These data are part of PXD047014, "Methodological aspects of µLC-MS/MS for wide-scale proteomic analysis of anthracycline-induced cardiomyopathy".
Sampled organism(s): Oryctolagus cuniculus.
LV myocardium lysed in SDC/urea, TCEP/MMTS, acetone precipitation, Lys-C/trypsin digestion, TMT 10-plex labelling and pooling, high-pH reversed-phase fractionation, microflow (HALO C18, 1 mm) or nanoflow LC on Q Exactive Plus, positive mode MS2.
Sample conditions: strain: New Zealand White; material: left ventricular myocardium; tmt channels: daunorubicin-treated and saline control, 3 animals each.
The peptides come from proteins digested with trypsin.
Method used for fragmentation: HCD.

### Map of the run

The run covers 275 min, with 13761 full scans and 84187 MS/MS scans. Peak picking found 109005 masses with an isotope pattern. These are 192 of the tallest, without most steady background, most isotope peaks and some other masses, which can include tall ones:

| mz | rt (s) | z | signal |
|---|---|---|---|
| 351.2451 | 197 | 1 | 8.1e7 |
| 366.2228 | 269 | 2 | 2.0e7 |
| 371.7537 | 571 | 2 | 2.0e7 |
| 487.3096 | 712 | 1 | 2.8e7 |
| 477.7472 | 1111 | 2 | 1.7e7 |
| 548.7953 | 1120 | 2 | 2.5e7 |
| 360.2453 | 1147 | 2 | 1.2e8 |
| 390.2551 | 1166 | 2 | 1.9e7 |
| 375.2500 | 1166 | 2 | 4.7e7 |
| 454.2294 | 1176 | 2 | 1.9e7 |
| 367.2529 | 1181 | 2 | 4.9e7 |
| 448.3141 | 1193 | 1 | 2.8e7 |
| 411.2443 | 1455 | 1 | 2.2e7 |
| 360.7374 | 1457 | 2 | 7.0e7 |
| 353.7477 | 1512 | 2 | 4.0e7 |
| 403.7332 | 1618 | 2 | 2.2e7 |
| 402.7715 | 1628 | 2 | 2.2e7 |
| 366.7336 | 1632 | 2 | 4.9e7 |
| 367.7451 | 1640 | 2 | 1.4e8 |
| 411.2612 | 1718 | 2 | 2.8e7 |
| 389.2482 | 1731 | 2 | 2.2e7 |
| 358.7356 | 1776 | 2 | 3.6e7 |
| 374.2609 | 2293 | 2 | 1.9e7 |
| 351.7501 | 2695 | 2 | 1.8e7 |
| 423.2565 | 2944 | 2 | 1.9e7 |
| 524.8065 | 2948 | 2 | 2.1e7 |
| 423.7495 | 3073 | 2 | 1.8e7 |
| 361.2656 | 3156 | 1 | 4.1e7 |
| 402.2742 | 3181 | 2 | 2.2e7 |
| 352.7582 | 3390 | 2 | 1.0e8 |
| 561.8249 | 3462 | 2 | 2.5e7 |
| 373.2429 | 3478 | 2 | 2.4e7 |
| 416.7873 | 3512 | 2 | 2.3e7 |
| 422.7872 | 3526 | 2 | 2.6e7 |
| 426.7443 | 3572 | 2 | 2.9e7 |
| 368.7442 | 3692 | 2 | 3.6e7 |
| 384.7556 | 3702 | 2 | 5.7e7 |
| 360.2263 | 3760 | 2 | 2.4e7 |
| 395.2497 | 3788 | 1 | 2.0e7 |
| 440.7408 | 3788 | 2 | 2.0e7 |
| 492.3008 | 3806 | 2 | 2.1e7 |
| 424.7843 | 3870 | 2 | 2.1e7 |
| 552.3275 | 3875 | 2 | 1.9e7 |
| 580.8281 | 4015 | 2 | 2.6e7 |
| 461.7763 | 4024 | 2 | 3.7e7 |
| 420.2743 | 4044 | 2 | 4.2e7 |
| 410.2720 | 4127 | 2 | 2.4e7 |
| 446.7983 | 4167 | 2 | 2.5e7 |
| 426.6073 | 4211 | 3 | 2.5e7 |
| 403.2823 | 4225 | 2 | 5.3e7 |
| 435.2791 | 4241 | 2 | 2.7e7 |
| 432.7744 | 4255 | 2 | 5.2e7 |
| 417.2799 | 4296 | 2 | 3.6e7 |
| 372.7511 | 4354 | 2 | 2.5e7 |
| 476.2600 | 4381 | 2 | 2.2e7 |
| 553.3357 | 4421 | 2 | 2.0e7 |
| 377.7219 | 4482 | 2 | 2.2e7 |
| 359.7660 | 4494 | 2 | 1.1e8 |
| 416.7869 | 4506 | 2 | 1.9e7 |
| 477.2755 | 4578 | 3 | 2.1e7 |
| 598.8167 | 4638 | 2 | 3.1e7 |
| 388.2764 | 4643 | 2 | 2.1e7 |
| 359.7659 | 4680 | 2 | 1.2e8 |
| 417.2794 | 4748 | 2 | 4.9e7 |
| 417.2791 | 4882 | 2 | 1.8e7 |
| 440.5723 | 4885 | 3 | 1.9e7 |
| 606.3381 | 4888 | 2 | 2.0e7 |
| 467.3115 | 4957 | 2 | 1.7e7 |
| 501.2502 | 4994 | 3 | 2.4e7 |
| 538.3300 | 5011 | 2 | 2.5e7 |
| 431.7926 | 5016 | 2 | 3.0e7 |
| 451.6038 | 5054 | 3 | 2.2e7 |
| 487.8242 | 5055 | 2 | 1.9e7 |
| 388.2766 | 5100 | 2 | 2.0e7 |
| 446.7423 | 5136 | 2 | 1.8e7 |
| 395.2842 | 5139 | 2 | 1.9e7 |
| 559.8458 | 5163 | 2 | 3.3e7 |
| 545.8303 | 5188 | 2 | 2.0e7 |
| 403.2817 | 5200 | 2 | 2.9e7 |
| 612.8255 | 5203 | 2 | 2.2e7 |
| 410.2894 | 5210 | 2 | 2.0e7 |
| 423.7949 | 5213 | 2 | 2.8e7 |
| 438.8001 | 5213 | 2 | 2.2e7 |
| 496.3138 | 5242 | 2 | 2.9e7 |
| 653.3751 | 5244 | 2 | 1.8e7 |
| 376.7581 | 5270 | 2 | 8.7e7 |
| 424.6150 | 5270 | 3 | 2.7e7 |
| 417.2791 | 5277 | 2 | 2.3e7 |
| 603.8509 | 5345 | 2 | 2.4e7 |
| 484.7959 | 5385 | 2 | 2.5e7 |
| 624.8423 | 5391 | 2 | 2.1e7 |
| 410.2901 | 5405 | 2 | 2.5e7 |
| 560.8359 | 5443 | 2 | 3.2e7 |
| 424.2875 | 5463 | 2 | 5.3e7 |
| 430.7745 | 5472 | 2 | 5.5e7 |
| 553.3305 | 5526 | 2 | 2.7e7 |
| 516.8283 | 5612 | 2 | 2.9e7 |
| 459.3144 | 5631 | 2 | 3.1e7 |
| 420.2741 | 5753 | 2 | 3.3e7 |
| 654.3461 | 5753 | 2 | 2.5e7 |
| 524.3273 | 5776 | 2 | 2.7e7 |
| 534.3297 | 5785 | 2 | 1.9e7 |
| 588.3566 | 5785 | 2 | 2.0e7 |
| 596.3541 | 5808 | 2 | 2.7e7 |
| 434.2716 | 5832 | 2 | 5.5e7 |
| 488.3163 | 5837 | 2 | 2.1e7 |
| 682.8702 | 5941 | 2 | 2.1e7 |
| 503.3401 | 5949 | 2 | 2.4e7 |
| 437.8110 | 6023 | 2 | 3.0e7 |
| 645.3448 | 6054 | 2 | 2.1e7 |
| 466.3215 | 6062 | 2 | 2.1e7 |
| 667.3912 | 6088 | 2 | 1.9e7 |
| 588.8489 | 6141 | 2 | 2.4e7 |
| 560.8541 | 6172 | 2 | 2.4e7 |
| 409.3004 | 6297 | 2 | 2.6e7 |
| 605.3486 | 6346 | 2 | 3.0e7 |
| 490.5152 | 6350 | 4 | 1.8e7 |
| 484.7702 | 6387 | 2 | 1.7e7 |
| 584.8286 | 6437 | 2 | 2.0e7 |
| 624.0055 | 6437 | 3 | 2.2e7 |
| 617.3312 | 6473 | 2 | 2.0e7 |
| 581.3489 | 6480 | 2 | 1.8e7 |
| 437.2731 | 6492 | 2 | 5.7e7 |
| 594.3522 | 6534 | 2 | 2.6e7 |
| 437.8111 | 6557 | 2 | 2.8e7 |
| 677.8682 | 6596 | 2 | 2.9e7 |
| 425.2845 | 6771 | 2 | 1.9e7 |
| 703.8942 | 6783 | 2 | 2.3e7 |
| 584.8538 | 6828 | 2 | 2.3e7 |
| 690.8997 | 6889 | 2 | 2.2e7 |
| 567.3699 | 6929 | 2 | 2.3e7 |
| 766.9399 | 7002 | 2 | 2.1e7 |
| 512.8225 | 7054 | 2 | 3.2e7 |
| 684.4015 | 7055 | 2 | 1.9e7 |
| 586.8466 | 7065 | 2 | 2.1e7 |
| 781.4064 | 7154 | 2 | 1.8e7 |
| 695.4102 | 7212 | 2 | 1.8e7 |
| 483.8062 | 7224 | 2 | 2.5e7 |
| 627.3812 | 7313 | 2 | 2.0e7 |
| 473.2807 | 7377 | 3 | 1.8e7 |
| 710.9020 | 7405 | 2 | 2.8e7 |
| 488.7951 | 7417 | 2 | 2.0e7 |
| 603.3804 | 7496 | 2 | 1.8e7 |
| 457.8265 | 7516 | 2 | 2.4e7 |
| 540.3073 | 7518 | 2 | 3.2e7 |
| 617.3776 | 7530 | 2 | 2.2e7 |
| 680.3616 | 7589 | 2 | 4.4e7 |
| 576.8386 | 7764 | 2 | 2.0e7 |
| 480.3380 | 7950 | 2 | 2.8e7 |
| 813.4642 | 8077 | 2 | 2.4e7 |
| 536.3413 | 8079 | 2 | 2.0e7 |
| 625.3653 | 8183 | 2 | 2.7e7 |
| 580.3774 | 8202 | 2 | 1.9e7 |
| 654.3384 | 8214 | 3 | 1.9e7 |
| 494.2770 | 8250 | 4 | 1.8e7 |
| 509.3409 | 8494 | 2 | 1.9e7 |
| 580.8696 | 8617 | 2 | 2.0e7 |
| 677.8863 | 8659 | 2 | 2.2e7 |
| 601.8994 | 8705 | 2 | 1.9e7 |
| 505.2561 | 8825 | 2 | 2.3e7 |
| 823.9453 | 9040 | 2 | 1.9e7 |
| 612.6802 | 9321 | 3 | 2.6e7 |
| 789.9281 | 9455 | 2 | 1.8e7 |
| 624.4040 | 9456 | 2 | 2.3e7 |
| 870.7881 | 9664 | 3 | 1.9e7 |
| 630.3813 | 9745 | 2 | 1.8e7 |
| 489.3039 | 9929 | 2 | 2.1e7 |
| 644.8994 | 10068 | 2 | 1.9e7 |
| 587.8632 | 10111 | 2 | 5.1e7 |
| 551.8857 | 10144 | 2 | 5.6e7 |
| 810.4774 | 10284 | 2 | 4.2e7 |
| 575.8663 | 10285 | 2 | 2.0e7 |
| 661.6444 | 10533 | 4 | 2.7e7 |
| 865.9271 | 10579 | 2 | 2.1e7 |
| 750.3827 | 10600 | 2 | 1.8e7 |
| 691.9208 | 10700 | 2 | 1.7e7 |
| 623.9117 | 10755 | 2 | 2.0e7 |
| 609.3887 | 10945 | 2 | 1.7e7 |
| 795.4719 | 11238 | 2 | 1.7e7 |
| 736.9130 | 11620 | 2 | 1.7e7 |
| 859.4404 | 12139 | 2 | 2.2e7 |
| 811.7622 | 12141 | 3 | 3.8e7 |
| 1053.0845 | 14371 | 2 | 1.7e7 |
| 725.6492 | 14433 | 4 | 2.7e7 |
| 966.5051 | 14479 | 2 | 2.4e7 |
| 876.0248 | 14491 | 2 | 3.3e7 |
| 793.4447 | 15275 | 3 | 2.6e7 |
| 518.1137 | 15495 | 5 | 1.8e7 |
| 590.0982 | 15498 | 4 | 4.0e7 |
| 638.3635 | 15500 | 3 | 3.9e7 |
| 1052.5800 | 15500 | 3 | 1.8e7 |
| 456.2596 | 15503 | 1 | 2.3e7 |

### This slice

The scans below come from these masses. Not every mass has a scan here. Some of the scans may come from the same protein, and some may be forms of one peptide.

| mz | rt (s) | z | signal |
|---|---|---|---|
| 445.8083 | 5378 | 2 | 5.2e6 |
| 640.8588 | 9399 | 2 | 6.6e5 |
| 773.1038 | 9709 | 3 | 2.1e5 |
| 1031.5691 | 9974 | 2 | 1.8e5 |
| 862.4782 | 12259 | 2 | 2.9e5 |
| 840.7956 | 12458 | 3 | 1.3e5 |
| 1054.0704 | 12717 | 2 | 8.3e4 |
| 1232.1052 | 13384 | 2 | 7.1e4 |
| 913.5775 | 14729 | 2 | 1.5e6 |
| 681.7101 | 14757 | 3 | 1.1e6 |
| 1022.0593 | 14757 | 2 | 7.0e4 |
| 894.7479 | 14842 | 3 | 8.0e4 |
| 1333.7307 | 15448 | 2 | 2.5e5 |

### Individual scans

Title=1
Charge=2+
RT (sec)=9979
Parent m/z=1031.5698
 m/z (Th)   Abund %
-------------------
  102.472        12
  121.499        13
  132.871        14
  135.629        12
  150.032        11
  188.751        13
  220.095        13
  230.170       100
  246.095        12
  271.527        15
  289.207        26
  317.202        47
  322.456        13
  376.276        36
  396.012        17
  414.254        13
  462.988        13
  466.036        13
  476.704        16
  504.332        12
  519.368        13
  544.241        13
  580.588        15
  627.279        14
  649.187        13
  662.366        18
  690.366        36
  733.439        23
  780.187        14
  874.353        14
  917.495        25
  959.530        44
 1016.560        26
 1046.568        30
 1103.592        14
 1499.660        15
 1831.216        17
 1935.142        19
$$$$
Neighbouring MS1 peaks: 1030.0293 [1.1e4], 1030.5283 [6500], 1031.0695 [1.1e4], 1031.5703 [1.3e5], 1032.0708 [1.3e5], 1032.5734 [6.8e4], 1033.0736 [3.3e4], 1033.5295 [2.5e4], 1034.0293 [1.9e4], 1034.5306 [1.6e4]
Explained peaks: 376.276 = y1; 504.332 = y2; 733.439 = y5; 959.530 = y7; 1046.568 = y8; 317.202 = b1; 414.254 = b2; 690.366 = b4; 917.495 = b6; 1016.560 = b7; 1103.592 = b8; 289.207 = a1; 662.366 = a4; 230.170 = whole tag
Peptide call: [TMT6plex]-SPFEVQVSPEAGTQK[TMT6plex] - near certain
Source protein: Filamin C (FLNC, A0A5F9DNN5)

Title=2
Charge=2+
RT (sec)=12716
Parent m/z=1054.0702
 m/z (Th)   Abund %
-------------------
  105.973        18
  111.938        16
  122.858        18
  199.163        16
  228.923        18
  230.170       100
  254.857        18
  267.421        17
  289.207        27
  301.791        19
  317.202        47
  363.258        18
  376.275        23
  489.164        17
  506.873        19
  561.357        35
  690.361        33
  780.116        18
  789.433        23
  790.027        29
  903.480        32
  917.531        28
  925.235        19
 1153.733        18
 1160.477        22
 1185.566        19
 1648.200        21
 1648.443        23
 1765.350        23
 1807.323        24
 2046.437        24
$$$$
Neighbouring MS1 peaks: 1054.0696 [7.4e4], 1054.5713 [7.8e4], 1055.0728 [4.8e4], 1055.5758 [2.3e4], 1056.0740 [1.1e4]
Explained peaks: 376.275 = y1; 561.357 = y3; 917.531 = y7; 317.202 = b1; 690.361 = b4; 789.433 = b5; 903.480 = b6; 289.207 = a1; 230.170 = whole tag
Peptide call: [TMT6plex]-SPFEVNVGMALGDANK[TMT6plex] - very likely
Source protein: Filamin C (FLNC, A0A5F9DNN5)

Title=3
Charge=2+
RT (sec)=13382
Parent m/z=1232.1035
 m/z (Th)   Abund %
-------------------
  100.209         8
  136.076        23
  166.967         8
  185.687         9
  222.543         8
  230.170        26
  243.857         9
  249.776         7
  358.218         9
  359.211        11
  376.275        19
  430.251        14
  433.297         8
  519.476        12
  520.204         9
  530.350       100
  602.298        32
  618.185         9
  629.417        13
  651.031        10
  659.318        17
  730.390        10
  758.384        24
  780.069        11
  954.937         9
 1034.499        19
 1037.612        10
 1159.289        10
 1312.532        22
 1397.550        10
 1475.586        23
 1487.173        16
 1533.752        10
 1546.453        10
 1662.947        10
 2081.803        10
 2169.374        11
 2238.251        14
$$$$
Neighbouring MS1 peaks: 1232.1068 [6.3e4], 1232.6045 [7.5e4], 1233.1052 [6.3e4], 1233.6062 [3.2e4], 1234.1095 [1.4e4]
Explained peaks: 376.275 = y1; 433.297 = y2; 530.350 = y3; 629.417 = y4; 359.211 = b1; 430.251 = b2; 602.298 = b4; 659.318 = b5; 758.384 = b6; 1034.499 = b8; 1312.532 = b10; 1475.586 = b11; 730.390 = a6; 136.076 = immonium Y; 230.170 = whole tag
Peptide call: [TMT6plex]-EAGDGVFEC[Methylthio]EYYPVVPGK[TMT6plex] - near certain
Source protein: Filamin C (FLNC, A0A5F9DNN5)

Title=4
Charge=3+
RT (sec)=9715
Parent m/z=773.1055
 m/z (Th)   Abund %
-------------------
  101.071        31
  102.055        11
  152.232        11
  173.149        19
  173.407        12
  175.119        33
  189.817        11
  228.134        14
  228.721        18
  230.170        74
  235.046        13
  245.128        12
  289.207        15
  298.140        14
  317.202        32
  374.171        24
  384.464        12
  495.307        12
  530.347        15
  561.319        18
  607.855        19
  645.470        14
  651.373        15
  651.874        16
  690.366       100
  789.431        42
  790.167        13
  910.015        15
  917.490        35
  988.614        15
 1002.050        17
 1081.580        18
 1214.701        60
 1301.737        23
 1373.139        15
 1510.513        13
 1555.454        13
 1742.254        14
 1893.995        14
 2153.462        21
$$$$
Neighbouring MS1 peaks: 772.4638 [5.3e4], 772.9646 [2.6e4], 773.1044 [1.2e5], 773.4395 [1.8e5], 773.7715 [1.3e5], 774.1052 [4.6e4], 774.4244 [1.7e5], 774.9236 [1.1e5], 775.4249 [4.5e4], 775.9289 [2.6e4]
Compared with scan 1, this peptide measures about 255.17 Da heavier. Shared peaks include that scan's b1, b4 and b6. Moved by the same mass: that scan's y5 to 988.614 (y7 here), y7 to 1214.701 (y9 here), y8 to 1301.737 (y10 here).
Explained peaks: 175.119 = y1; 988.614 = y7; 1214.701 = y9; 607.855 = y9^2; 1301.737 = y10; 651.373 = y10^2; 317.202 = b1; 561.319 = b3; 690.366 = b4; 789.431 = b5; 917.490 = b6; 289.207 = a1; 228.134 = int VQ; 245.128 = int PF; 298.140 = int PEA; 374.171 = int PFE; 101.071 = immonium Q; 102.055 = immonium E; 230.170 = whole tag; 651.874 = y10^2+i
Peptide call: [TMT6plex]-SPFEVQVSPEAGTQK[TMT6plex]VR - near certain
Source protein: Filamin C (FLNC, A0A5F9DNN5)

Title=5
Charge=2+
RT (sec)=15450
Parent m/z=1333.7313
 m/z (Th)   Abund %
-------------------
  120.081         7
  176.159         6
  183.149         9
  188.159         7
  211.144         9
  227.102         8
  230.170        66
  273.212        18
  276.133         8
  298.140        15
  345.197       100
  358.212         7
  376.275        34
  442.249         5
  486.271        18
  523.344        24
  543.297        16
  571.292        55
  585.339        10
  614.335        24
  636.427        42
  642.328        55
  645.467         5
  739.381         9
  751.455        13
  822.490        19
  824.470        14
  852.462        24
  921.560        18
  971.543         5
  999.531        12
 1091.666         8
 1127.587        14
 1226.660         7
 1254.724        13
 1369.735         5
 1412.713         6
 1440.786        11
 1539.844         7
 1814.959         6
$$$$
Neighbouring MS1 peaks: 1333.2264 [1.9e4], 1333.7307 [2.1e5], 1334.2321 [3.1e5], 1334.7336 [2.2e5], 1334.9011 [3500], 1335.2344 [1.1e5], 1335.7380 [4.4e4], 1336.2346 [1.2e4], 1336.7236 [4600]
Explained peaks: 376.275 = y1; 523.344 = y2; 636.427 = y3; 751.455 = y4; 822.490 = y5; 921.560 = y6; 1091.666 = y8; 1254.724 = y9; 1440.786 = y11; 345.197 = b1; 442.249 = b2; 571.292 = b3; 642.328 = b4; 739.381 = b5; 852.462 = b6; 999.531 = b7; 1127.587 = b8; 1226.660 = b9; 1412.713 = b11; 543.297 = a3; 614.335 = a4; 824.470 = a6; 971.543 = a7; 183.149 = int PI-CO; 211.144 = int PI; 227.102 = int PE; 276.133 = int FQ; 298.140 = int PEA; 358.212 = int PIF; 486.271 = int PIFQ; 585.339 = int PIFQV; 120.081 = immonium F; 230.170 = whole tag
Peptide call: [TMT6plex]-DPEAPIFQVADYGIVADLFK[TMT6plex] - near certain
Source protein: Electron transfer flavoprotein subunit alpha (ETFA, A0A5F9DSD7)

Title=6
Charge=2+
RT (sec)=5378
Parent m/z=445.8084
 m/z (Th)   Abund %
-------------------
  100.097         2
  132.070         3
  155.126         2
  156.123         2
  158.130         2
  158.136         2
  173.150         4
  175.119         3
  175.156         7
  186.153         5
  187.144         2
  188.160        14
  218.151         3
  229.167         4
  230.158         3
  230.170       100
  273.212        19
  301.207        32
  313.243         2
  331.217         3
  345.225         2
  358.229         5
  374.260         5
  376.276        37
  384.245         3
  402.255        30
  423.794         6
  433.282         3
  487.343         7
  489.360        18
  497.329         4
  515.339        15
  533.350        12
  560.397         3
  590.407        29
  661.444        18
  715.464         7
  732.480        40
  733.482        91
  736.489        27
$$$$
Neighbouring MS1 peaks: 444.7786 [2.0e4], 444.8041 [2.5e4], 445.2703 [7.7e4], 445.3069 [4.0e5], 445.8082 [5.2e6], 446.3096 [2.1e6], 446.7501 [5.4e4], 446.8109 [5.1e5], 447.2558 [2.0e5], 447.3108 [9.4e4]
Explained peaks: -
Peptide call: unidentified

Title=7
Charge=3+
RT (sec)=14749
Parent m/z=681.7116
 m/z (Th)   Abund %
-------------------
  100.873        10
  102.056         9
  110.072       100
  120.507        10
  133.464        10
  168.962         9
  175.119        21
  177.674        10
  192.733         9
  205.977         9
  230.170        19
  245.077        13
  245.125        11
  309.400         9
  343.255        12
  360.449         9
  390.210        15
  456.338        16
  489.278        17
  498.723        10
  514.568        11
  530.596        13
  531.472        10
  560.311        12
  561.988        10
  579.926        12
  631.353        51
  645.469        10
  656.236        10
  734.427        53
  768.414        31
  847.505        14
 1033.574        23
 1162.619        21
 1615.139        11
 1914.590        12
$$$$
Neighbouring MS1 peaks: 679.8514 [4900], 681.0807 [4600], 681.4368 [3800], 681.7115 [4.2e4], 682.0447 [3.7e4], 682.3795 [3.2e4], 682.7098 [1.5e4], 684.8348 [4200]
Explained peaks: 175.119 = y1; 390.210 = y4; 489.278 = y5; 560.311 = y6; 631.353 = y7; 768.414 = y8; 343.255 = b1; 456.338 = b2; 734.427 = b4; 847.505 = b5; 1033.574 = b7; 1162.619 = b8; 245.125 = y2-NH3; 245.077 = int DE; 102.056 = immonium E; 110.072 = immonium H; 230.170 = whole tag
Peptide call: [TMT6plex]-LLYDLADELHAAVGASR - near certain
Source protein: Electron transfer flavoprotein subunit alpha (ETFA, A0A5F9DSD7)

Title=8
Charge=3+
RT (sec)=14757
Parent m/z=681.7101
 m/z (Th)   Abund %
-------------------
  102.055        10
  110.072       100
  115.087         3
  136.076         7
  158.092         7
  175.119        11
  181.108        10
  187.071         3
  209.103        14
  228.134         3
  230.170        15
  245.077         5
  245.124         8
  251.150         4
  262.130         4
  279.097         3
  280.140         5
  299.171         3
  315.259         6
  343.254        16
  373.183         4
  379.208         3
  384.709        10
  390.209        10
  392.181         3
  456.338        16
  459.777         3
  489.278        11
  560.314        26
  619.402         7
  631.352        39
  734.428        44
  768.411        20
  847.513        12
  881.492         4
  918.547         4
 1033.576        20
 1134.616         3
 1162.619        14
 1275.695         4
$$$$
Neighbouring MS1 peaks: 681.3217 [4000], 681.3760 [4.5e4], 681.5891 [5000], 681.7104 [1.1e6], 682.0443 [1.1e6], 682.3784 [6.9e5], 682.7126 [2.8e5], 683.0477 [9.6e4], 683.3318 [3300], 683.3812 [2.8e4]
The same precursor as scan 7 and at about the same time. Shared peaks include scan 7's b7, b8, y1, y4, y5, y6, y7 and y8.
Explained peaks: 175.119 = y1; 390.209 = y4; 489.278 = y5; 560.314 = y6; 631.352 = y7; 768.411 = y8; 384.709 = y8^2; 881.492 = y9; 343.254 = b1; 456.338 = b2; 619.402 = b3; 734.428 = b4; 847.513 = b5; 918.547 = b6; 1033.576 = b7; 1162.619 = b8; 1275.695 = b9; 158.092 = y1-NH3; 245.124 = y2-NH3; 373.183 = y4-NH3; 315.259 = a1; 1134.616 = a8; 181.108 = int HA-CO; 187.071 = int AD; 209.103 = int HA; 228.134 = int AVG; 245.077 = int DE; 251.150 = int LH; 279.097 = int YD; 280.140 = int HAA; 299.171 = int AAVG; 379.208 = int HAAV; 392.181 = int LYD; 102.055 = immonium E; 110.072 = immonium H; 136.076 = immonium Y; 230.170 = whole tag
Peptide call: [TMT6plex]-LLYDLADELHAAVGASR - near certain
Source protein: Electron transfer flavoprotein subunit alpha (ETFA, A0A5F9DSD7)

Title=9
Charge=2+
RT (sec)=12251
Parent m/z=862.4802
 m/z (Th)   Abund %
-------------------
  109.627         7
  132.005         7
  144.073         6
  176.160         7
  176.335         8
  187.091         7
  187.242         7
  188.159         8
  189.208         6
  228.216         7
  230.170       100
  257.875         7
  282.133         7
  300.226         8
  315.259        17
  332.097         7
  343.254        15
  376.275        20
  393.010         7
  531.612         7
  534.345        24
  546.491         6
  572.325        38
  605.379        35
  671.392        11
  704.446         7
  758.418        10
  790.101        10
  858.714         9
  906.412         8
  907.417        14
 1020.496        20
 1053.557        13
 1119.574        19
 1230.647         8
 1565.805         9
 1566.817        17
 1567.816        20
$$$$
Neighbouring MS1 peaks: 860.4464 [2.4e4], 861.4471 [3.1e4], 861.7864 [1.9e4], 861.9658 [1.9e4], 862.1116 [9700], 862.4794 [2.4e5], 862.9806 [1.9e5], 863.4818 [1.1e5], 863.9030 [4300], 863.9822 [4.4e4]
Explained peaks: 376.275 = y1; 534.345 = y3; 605.379 = y4; 704.446 = y5; 1053.557 = y8; 343.254 = b1; 572.325 = b4; 671.392 = b5; 758.418 = b6; 907.417 = b7; 1020.496 = b8; 1119.574 = b9; 315.259 = a1; 230.170 = whole tag
Peptide call: [TMT6plex]-LGGDVSC[Methylthio]LVAGTK[TMT6plex] - near certain
Source protein: Electron transfer flavoprotein subunit alpha (ETFA, A0A5F9DSD7)

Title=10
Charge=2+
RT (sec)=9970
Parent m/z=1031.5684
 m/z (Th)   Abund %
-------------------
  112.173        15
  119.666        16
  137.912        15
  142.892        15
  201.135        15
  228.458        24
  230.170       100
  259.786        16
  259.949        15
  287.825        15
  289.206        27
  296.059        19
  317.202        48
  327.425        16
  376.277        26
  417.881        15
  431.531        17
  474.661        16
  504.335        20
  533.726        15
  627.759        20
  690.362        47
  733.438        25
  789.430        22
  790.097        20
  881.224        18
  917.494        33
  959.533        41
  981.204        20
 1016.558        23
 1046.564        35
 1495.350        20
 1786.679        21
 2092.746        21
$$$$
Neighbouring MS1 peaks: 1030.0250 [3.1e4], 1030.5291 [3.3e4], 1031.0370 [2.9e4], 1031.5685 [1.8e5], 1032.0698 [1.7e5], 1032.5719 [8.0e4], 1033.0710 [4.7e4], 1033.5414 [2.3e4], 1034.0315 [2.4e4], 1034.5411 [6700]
The same precursor as scan 1 and at about the same time. Shared peaks include scan 1's b4, b6, b7, y1, y2, y5, y7 and y8.
Explained peaks: 376.277 = y1; 504.335 = y2; 733.438 = y5; 959.533 = y7; 1046.564 = y8; 317.202 = b1; 690.362 = b4; 789.430 = b5; 917.494 = b6; 1016.558 = b7; 289.206 = a1; 230.170 = whole tag
Peptide call: [TMT6plex]-SPFEVQVSPEAGTQK[TMT6plex] - near certain
Source protein: Filamin C (FLNC, A0A5F9DNN5)

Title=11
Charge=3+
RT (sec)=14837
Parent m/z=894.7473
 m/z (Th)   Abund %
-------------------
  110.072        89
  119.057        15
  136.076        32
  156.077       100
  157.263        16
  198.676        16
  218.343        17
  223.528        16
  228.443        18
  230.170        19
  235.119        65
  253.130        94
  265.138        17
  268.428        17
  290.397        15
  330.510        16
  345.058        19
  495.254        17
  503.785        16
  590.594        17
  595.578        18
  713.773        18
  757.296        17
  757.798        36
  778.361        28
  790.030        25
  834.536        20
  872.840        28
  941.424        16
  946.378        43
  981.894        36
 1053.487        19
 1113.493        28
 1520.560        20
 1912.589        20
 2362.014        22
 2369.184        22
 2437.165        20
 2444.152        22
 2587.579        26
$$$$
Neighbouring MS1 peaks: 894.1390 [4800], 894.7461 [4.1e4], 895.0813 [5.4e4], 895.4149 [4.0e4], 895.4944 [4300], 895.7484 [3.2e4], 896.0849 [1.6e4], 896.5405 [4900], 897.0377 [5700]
Explained peaks: 156.077 = y1; 253.130 = y2; 778.361 = b6; 941.424 = b7; 757.798 = b12^2; 946.378 = b15^2; 981.894 = b16^2; 235.119 = y2-H2O; 110.072 = immonium H; 136.076 = immonium Y; 230.170 = whole tag
Peptide call: [TMT6plex]-TSDMGGYATC[Methylthio]HDFTEAVIAALPH - very likely
Source protein: Isocitrate dehydrogenase [NAD] subunit, mitochondrial (IDH3B, A0A5F9DNW5)

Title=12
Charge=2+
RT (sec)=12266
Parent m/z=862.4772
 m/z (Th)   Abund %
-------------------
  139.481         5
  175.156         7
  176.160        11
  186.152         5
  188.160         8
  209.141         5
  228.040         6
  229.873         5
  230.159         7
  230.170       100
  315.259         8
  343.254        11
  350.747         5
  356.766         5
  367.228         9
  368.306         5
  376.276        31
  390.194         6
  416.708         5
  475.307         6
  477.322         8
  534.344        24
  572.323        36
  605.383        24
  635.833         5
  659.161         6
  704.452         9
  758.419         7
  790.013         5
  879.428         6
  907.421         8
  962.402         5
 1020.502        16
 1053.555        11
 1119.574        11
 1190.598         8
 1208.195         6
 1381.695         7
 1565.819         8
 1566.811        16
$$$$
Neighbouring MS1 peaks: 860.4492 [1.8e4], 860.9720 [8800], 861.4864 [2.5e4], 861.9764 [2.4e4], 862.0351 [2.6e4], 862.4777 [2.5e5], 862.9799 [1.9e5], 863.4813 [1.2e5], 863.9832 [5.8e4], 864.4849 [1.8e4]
Same precursor as scan 9 and at about the same time. The peaks in common include that scan's b7, b8, b9, y1, y3, y4, y5 and y8.
Explained peaks: 376.276 = y1; 477.322 = y2; 534.344 = y3; 605.383 = y4; 704.452 = y5; 1053.555 = y8; 1381.695 = y12; 343.254 = b1; 572.323 = b4; 758.419 = b6; 907.421 = b7; 1020.502 = b8; 1119.574 = b9; 1190.598 = b10; 315.259 = a1; 879.428 = a7; 230.170 = whole tag
Peptide call: [TMT6plex]-LGGDVSC[Methylthio]LVAGTK[TMT6plex] - near certain
Source protein: Electron transfer flavoprotein subunit alpha (ETFA, A0A5F9DSD7)

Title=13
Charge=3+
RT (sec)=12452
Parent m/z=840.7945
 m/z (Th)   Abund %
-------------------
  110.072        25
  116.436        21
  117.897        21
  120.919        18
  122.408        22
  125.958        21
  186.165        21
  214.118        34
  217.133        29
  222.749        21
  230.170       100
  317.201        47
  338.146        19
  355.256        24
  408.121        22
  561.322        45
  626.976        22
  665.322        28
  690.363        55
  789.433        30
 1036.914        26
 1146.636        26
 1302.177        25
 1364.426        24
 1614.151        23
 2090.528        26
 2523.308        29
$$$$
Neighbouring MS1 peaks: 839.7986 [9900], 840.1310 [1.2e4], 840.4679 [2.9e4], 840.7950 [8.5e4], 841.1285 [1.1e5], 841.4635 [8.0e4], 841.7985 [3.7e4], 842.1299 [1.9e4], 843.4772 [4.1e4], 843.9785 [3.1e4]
Against scan 2, this peptide measures about 413.24 Da heavier. Recurring here: scan 2's b1, b4 and b5.
Explained peaks: 1146.636 = y9; 317.201 = b1; 561.322 = b3; 690.363 = b4; 789.433 = b5; 230.170 = whole tag
Peptide call: [TMT6plex]-SPFEVNVGMALGDANK[TMT6plex]VSAR - very likely
Source protein: Filamin C (FLNC, A0A5F9DNN5)

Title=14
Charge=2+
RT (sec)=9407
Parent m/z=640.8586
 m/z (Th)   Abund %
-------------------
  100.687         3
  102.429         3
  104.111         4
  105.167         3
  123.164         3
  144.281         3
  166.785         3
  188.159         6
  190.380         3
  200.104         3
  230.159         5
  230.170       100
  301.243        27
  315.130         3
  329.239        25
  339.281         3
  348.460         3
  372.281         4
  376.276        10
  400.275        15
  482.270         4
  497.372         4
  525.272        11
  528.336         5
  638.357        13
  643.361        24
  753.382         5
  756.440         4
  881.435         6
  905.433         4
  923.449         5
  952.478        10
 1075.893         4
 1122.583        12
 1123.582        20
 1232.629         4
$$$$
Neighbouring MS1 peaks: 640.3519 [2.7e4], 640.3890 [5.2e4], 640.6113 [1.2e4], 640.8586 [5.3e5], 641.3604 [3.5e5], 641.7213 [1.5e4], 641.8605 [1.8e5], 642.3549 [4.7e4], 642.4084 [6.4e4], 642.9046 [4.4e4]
Explained peaks: 376.276 = y1; 525.272 = y2; 638.357 = y3; 753.382 = y4; 881.435 = y5; 952.478 = y6; 329.239 = b1; 400.275 = b2; 528.336 = b3; 643.361 = b4; 756.440 = b5; 905.433 = b6; 301.243 = a1; 372.281 = a2; 200.104 = int AQ; 315.130 = int AQD; 230.170 = whole tag
Peptide call: [TMT6plex]-VAQDLC[Methylthio]K[TMT6plex] - near certain
Source protein: Electron transfer flavoprotein subunit alpha (ETFA, A0A5F9DSD7)

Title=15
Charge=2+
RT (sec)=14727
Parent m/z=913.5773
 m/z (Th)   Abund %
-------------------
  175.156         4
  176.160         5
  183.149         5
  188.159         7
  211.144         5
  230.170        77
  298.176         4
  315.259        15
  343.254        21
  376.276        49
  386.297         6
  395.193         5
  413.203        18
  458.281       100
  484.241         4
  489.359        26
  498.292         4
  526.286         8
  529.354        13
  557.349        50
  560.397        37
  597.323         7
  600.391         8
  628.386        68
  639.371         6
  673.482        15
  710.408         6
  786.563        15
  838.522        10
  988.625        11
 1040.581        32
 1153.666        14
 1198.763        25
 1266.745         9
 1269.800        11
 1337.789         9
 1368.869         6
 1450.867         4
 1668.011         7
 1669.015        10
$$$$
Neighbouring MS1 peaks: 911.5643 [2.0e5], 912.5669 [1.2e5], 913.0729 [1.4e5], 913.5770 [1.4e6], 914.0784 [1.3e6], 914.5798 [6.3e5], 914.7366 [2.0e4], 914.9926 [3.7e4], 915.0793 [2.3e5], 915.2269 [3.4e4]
Explained peaks: 376.276 = y1; 489.359 = y2; 560.397 = y3; 673.482 = y4; 786.563 = y5; 988.625 = y7; 1198.763 = y9; 1269.800 = y10; 1368.869 = y11; 343.254 = b1; 458.281 = b2; 557.349 = b3; 628.386 = b4; 838.522 = b6; 1040.581 = b8; 1153.666 = b9; 1266.745 = b10; 1337.789 = b11; 1450.867 = b12; 315.259 = a1; 529.354 = a3; 600.391 = a4; 183.149 = int PI-CO; 211.144 = int PI; 298.176 = int PIS; 413.203 = int PISD; 526.286 = int PISDI; 639.371 = int PISDII; 230.170 = whole tag
Peptide call: [TMT6plex]-LDVAPISDIIAIK[TMT6plex] - near certain
Source protein: Electron transfer flavoprotein subunit alpha (ETFA, A0A5F9DSD7)

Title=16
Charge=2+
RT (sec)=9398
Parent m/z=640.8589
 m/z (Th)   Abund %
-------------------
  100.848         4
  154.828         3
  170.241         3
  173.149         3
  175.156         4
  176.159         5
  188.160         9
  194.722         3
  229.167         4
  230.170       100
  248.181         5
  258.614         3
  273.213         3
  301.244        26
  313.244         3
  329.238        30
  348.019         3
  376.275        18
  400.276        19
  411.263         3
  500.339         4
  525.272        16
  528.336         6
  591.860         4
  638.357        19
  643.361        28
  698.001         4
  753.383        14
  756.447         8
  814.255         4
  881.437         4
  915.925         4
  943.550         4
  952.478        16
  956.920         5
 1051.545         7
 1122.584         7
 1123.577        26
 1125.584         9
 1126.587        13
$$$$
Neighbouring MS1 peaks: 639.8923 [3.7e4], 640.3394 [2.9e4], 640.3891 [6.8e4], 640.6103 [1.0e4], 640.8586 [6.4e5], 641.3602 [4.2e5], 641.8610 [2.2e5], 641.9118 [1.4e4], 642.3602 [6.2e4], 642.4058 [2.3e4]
Same precursor as scan 14 and at about the same time. Shared peaks include scan 14's b4, b5, y1, y2, y3, y4, y5 and y6.
Explained peaks: 376.275 = y1; 525.272 = y2; 638.357 = y3; 753.383 = y4; 881.437 = y5; 952.478 = y6; 329.238 = b1; 400.276 = b2; 528.336 = b3; 643.361 = b4; 756.447 = b5; 301.244 = a1; 500.339 = a3; 230.170 = whole tag
Peptide call: [TMT6plex]-VAQDLC[Methylthio]K[TMT6plex] - near certain
Source protein: Electron transfer flavoprotein subunit alpha (ETFA, A0A5F9DSD7)

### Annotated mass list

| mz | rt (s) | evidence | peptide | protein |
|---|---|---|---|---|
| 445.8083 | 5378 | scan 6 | unassigned | - |
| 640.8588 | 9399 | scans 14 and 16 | [TMT6plex]-VAQDLC[Methylthio]K[TMT6plex] | ETFA |
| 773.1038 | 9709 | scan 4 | [TMT6plex]-SPFEVQVSPEAGTQK[TMT6plex]VR | FLNC |
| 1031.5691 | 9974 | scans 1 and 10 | [TMT6plex]-SPFEVQVSPEAGTQK[TMT6plex] | FLNC |
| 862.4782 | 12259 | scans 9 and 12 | [TMT6plex]-LGGDVSC[Methylthio]LVAGTK[TMT6plex] | ETFA |
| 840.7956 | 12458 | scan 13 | [TMT6plex]-SPFEVNVGMALGDANK[TMT6plex]VSAR | FLNC |
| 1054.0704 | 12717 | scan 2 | [TMT6plex]-SPFEVNVGMALGDANK[TMT6plex] | FLNC |
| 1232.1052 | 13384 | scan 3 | [TMT6plex]-EAGDGVFEC[Methylthio]EYYPVVPGK[TMT6plex] | FLNC |
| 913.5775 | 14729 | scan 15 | [TMT6plex]-LDVAPISDIIAIK[TMT6plex] | ETFA |
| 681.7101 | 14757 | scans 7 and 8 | [TMT6plex]-LLYDLADELHAAVGASR | ETFA |
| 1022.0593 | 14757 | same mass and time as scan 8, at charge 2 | [TMT6plex]-LLYDLADELHAAVGASR | ETFA |
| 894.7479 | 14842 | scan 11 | [TMT6plex]-TSDMGGYATC[Methylthio]HDFTEAVIAALPH | IDH3B |
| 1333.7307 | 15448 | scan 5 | [TMT6plex]-DPEAPIFQVADYGIVADLFK[TMT6plex] | ETFA |

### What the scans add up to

- Scans 1, 2, 3, 4, 10 and 13: 5 peptides of Filamin C (FLNC, A0A5F9DNN5). These scans cover residues 265-284, 430-447 and 462-478 of its 2628 residues.
- Scans 5, 7, 8, 9, 12, 14, 15 and 16: 5 peptides of Electron transfer flavoprotein subunit alpha (ETFA, A0A5F9DSD7). These scans cover residues 47-59, 63-69, 127-139, 233-249 and 302-321 of its 333 residues.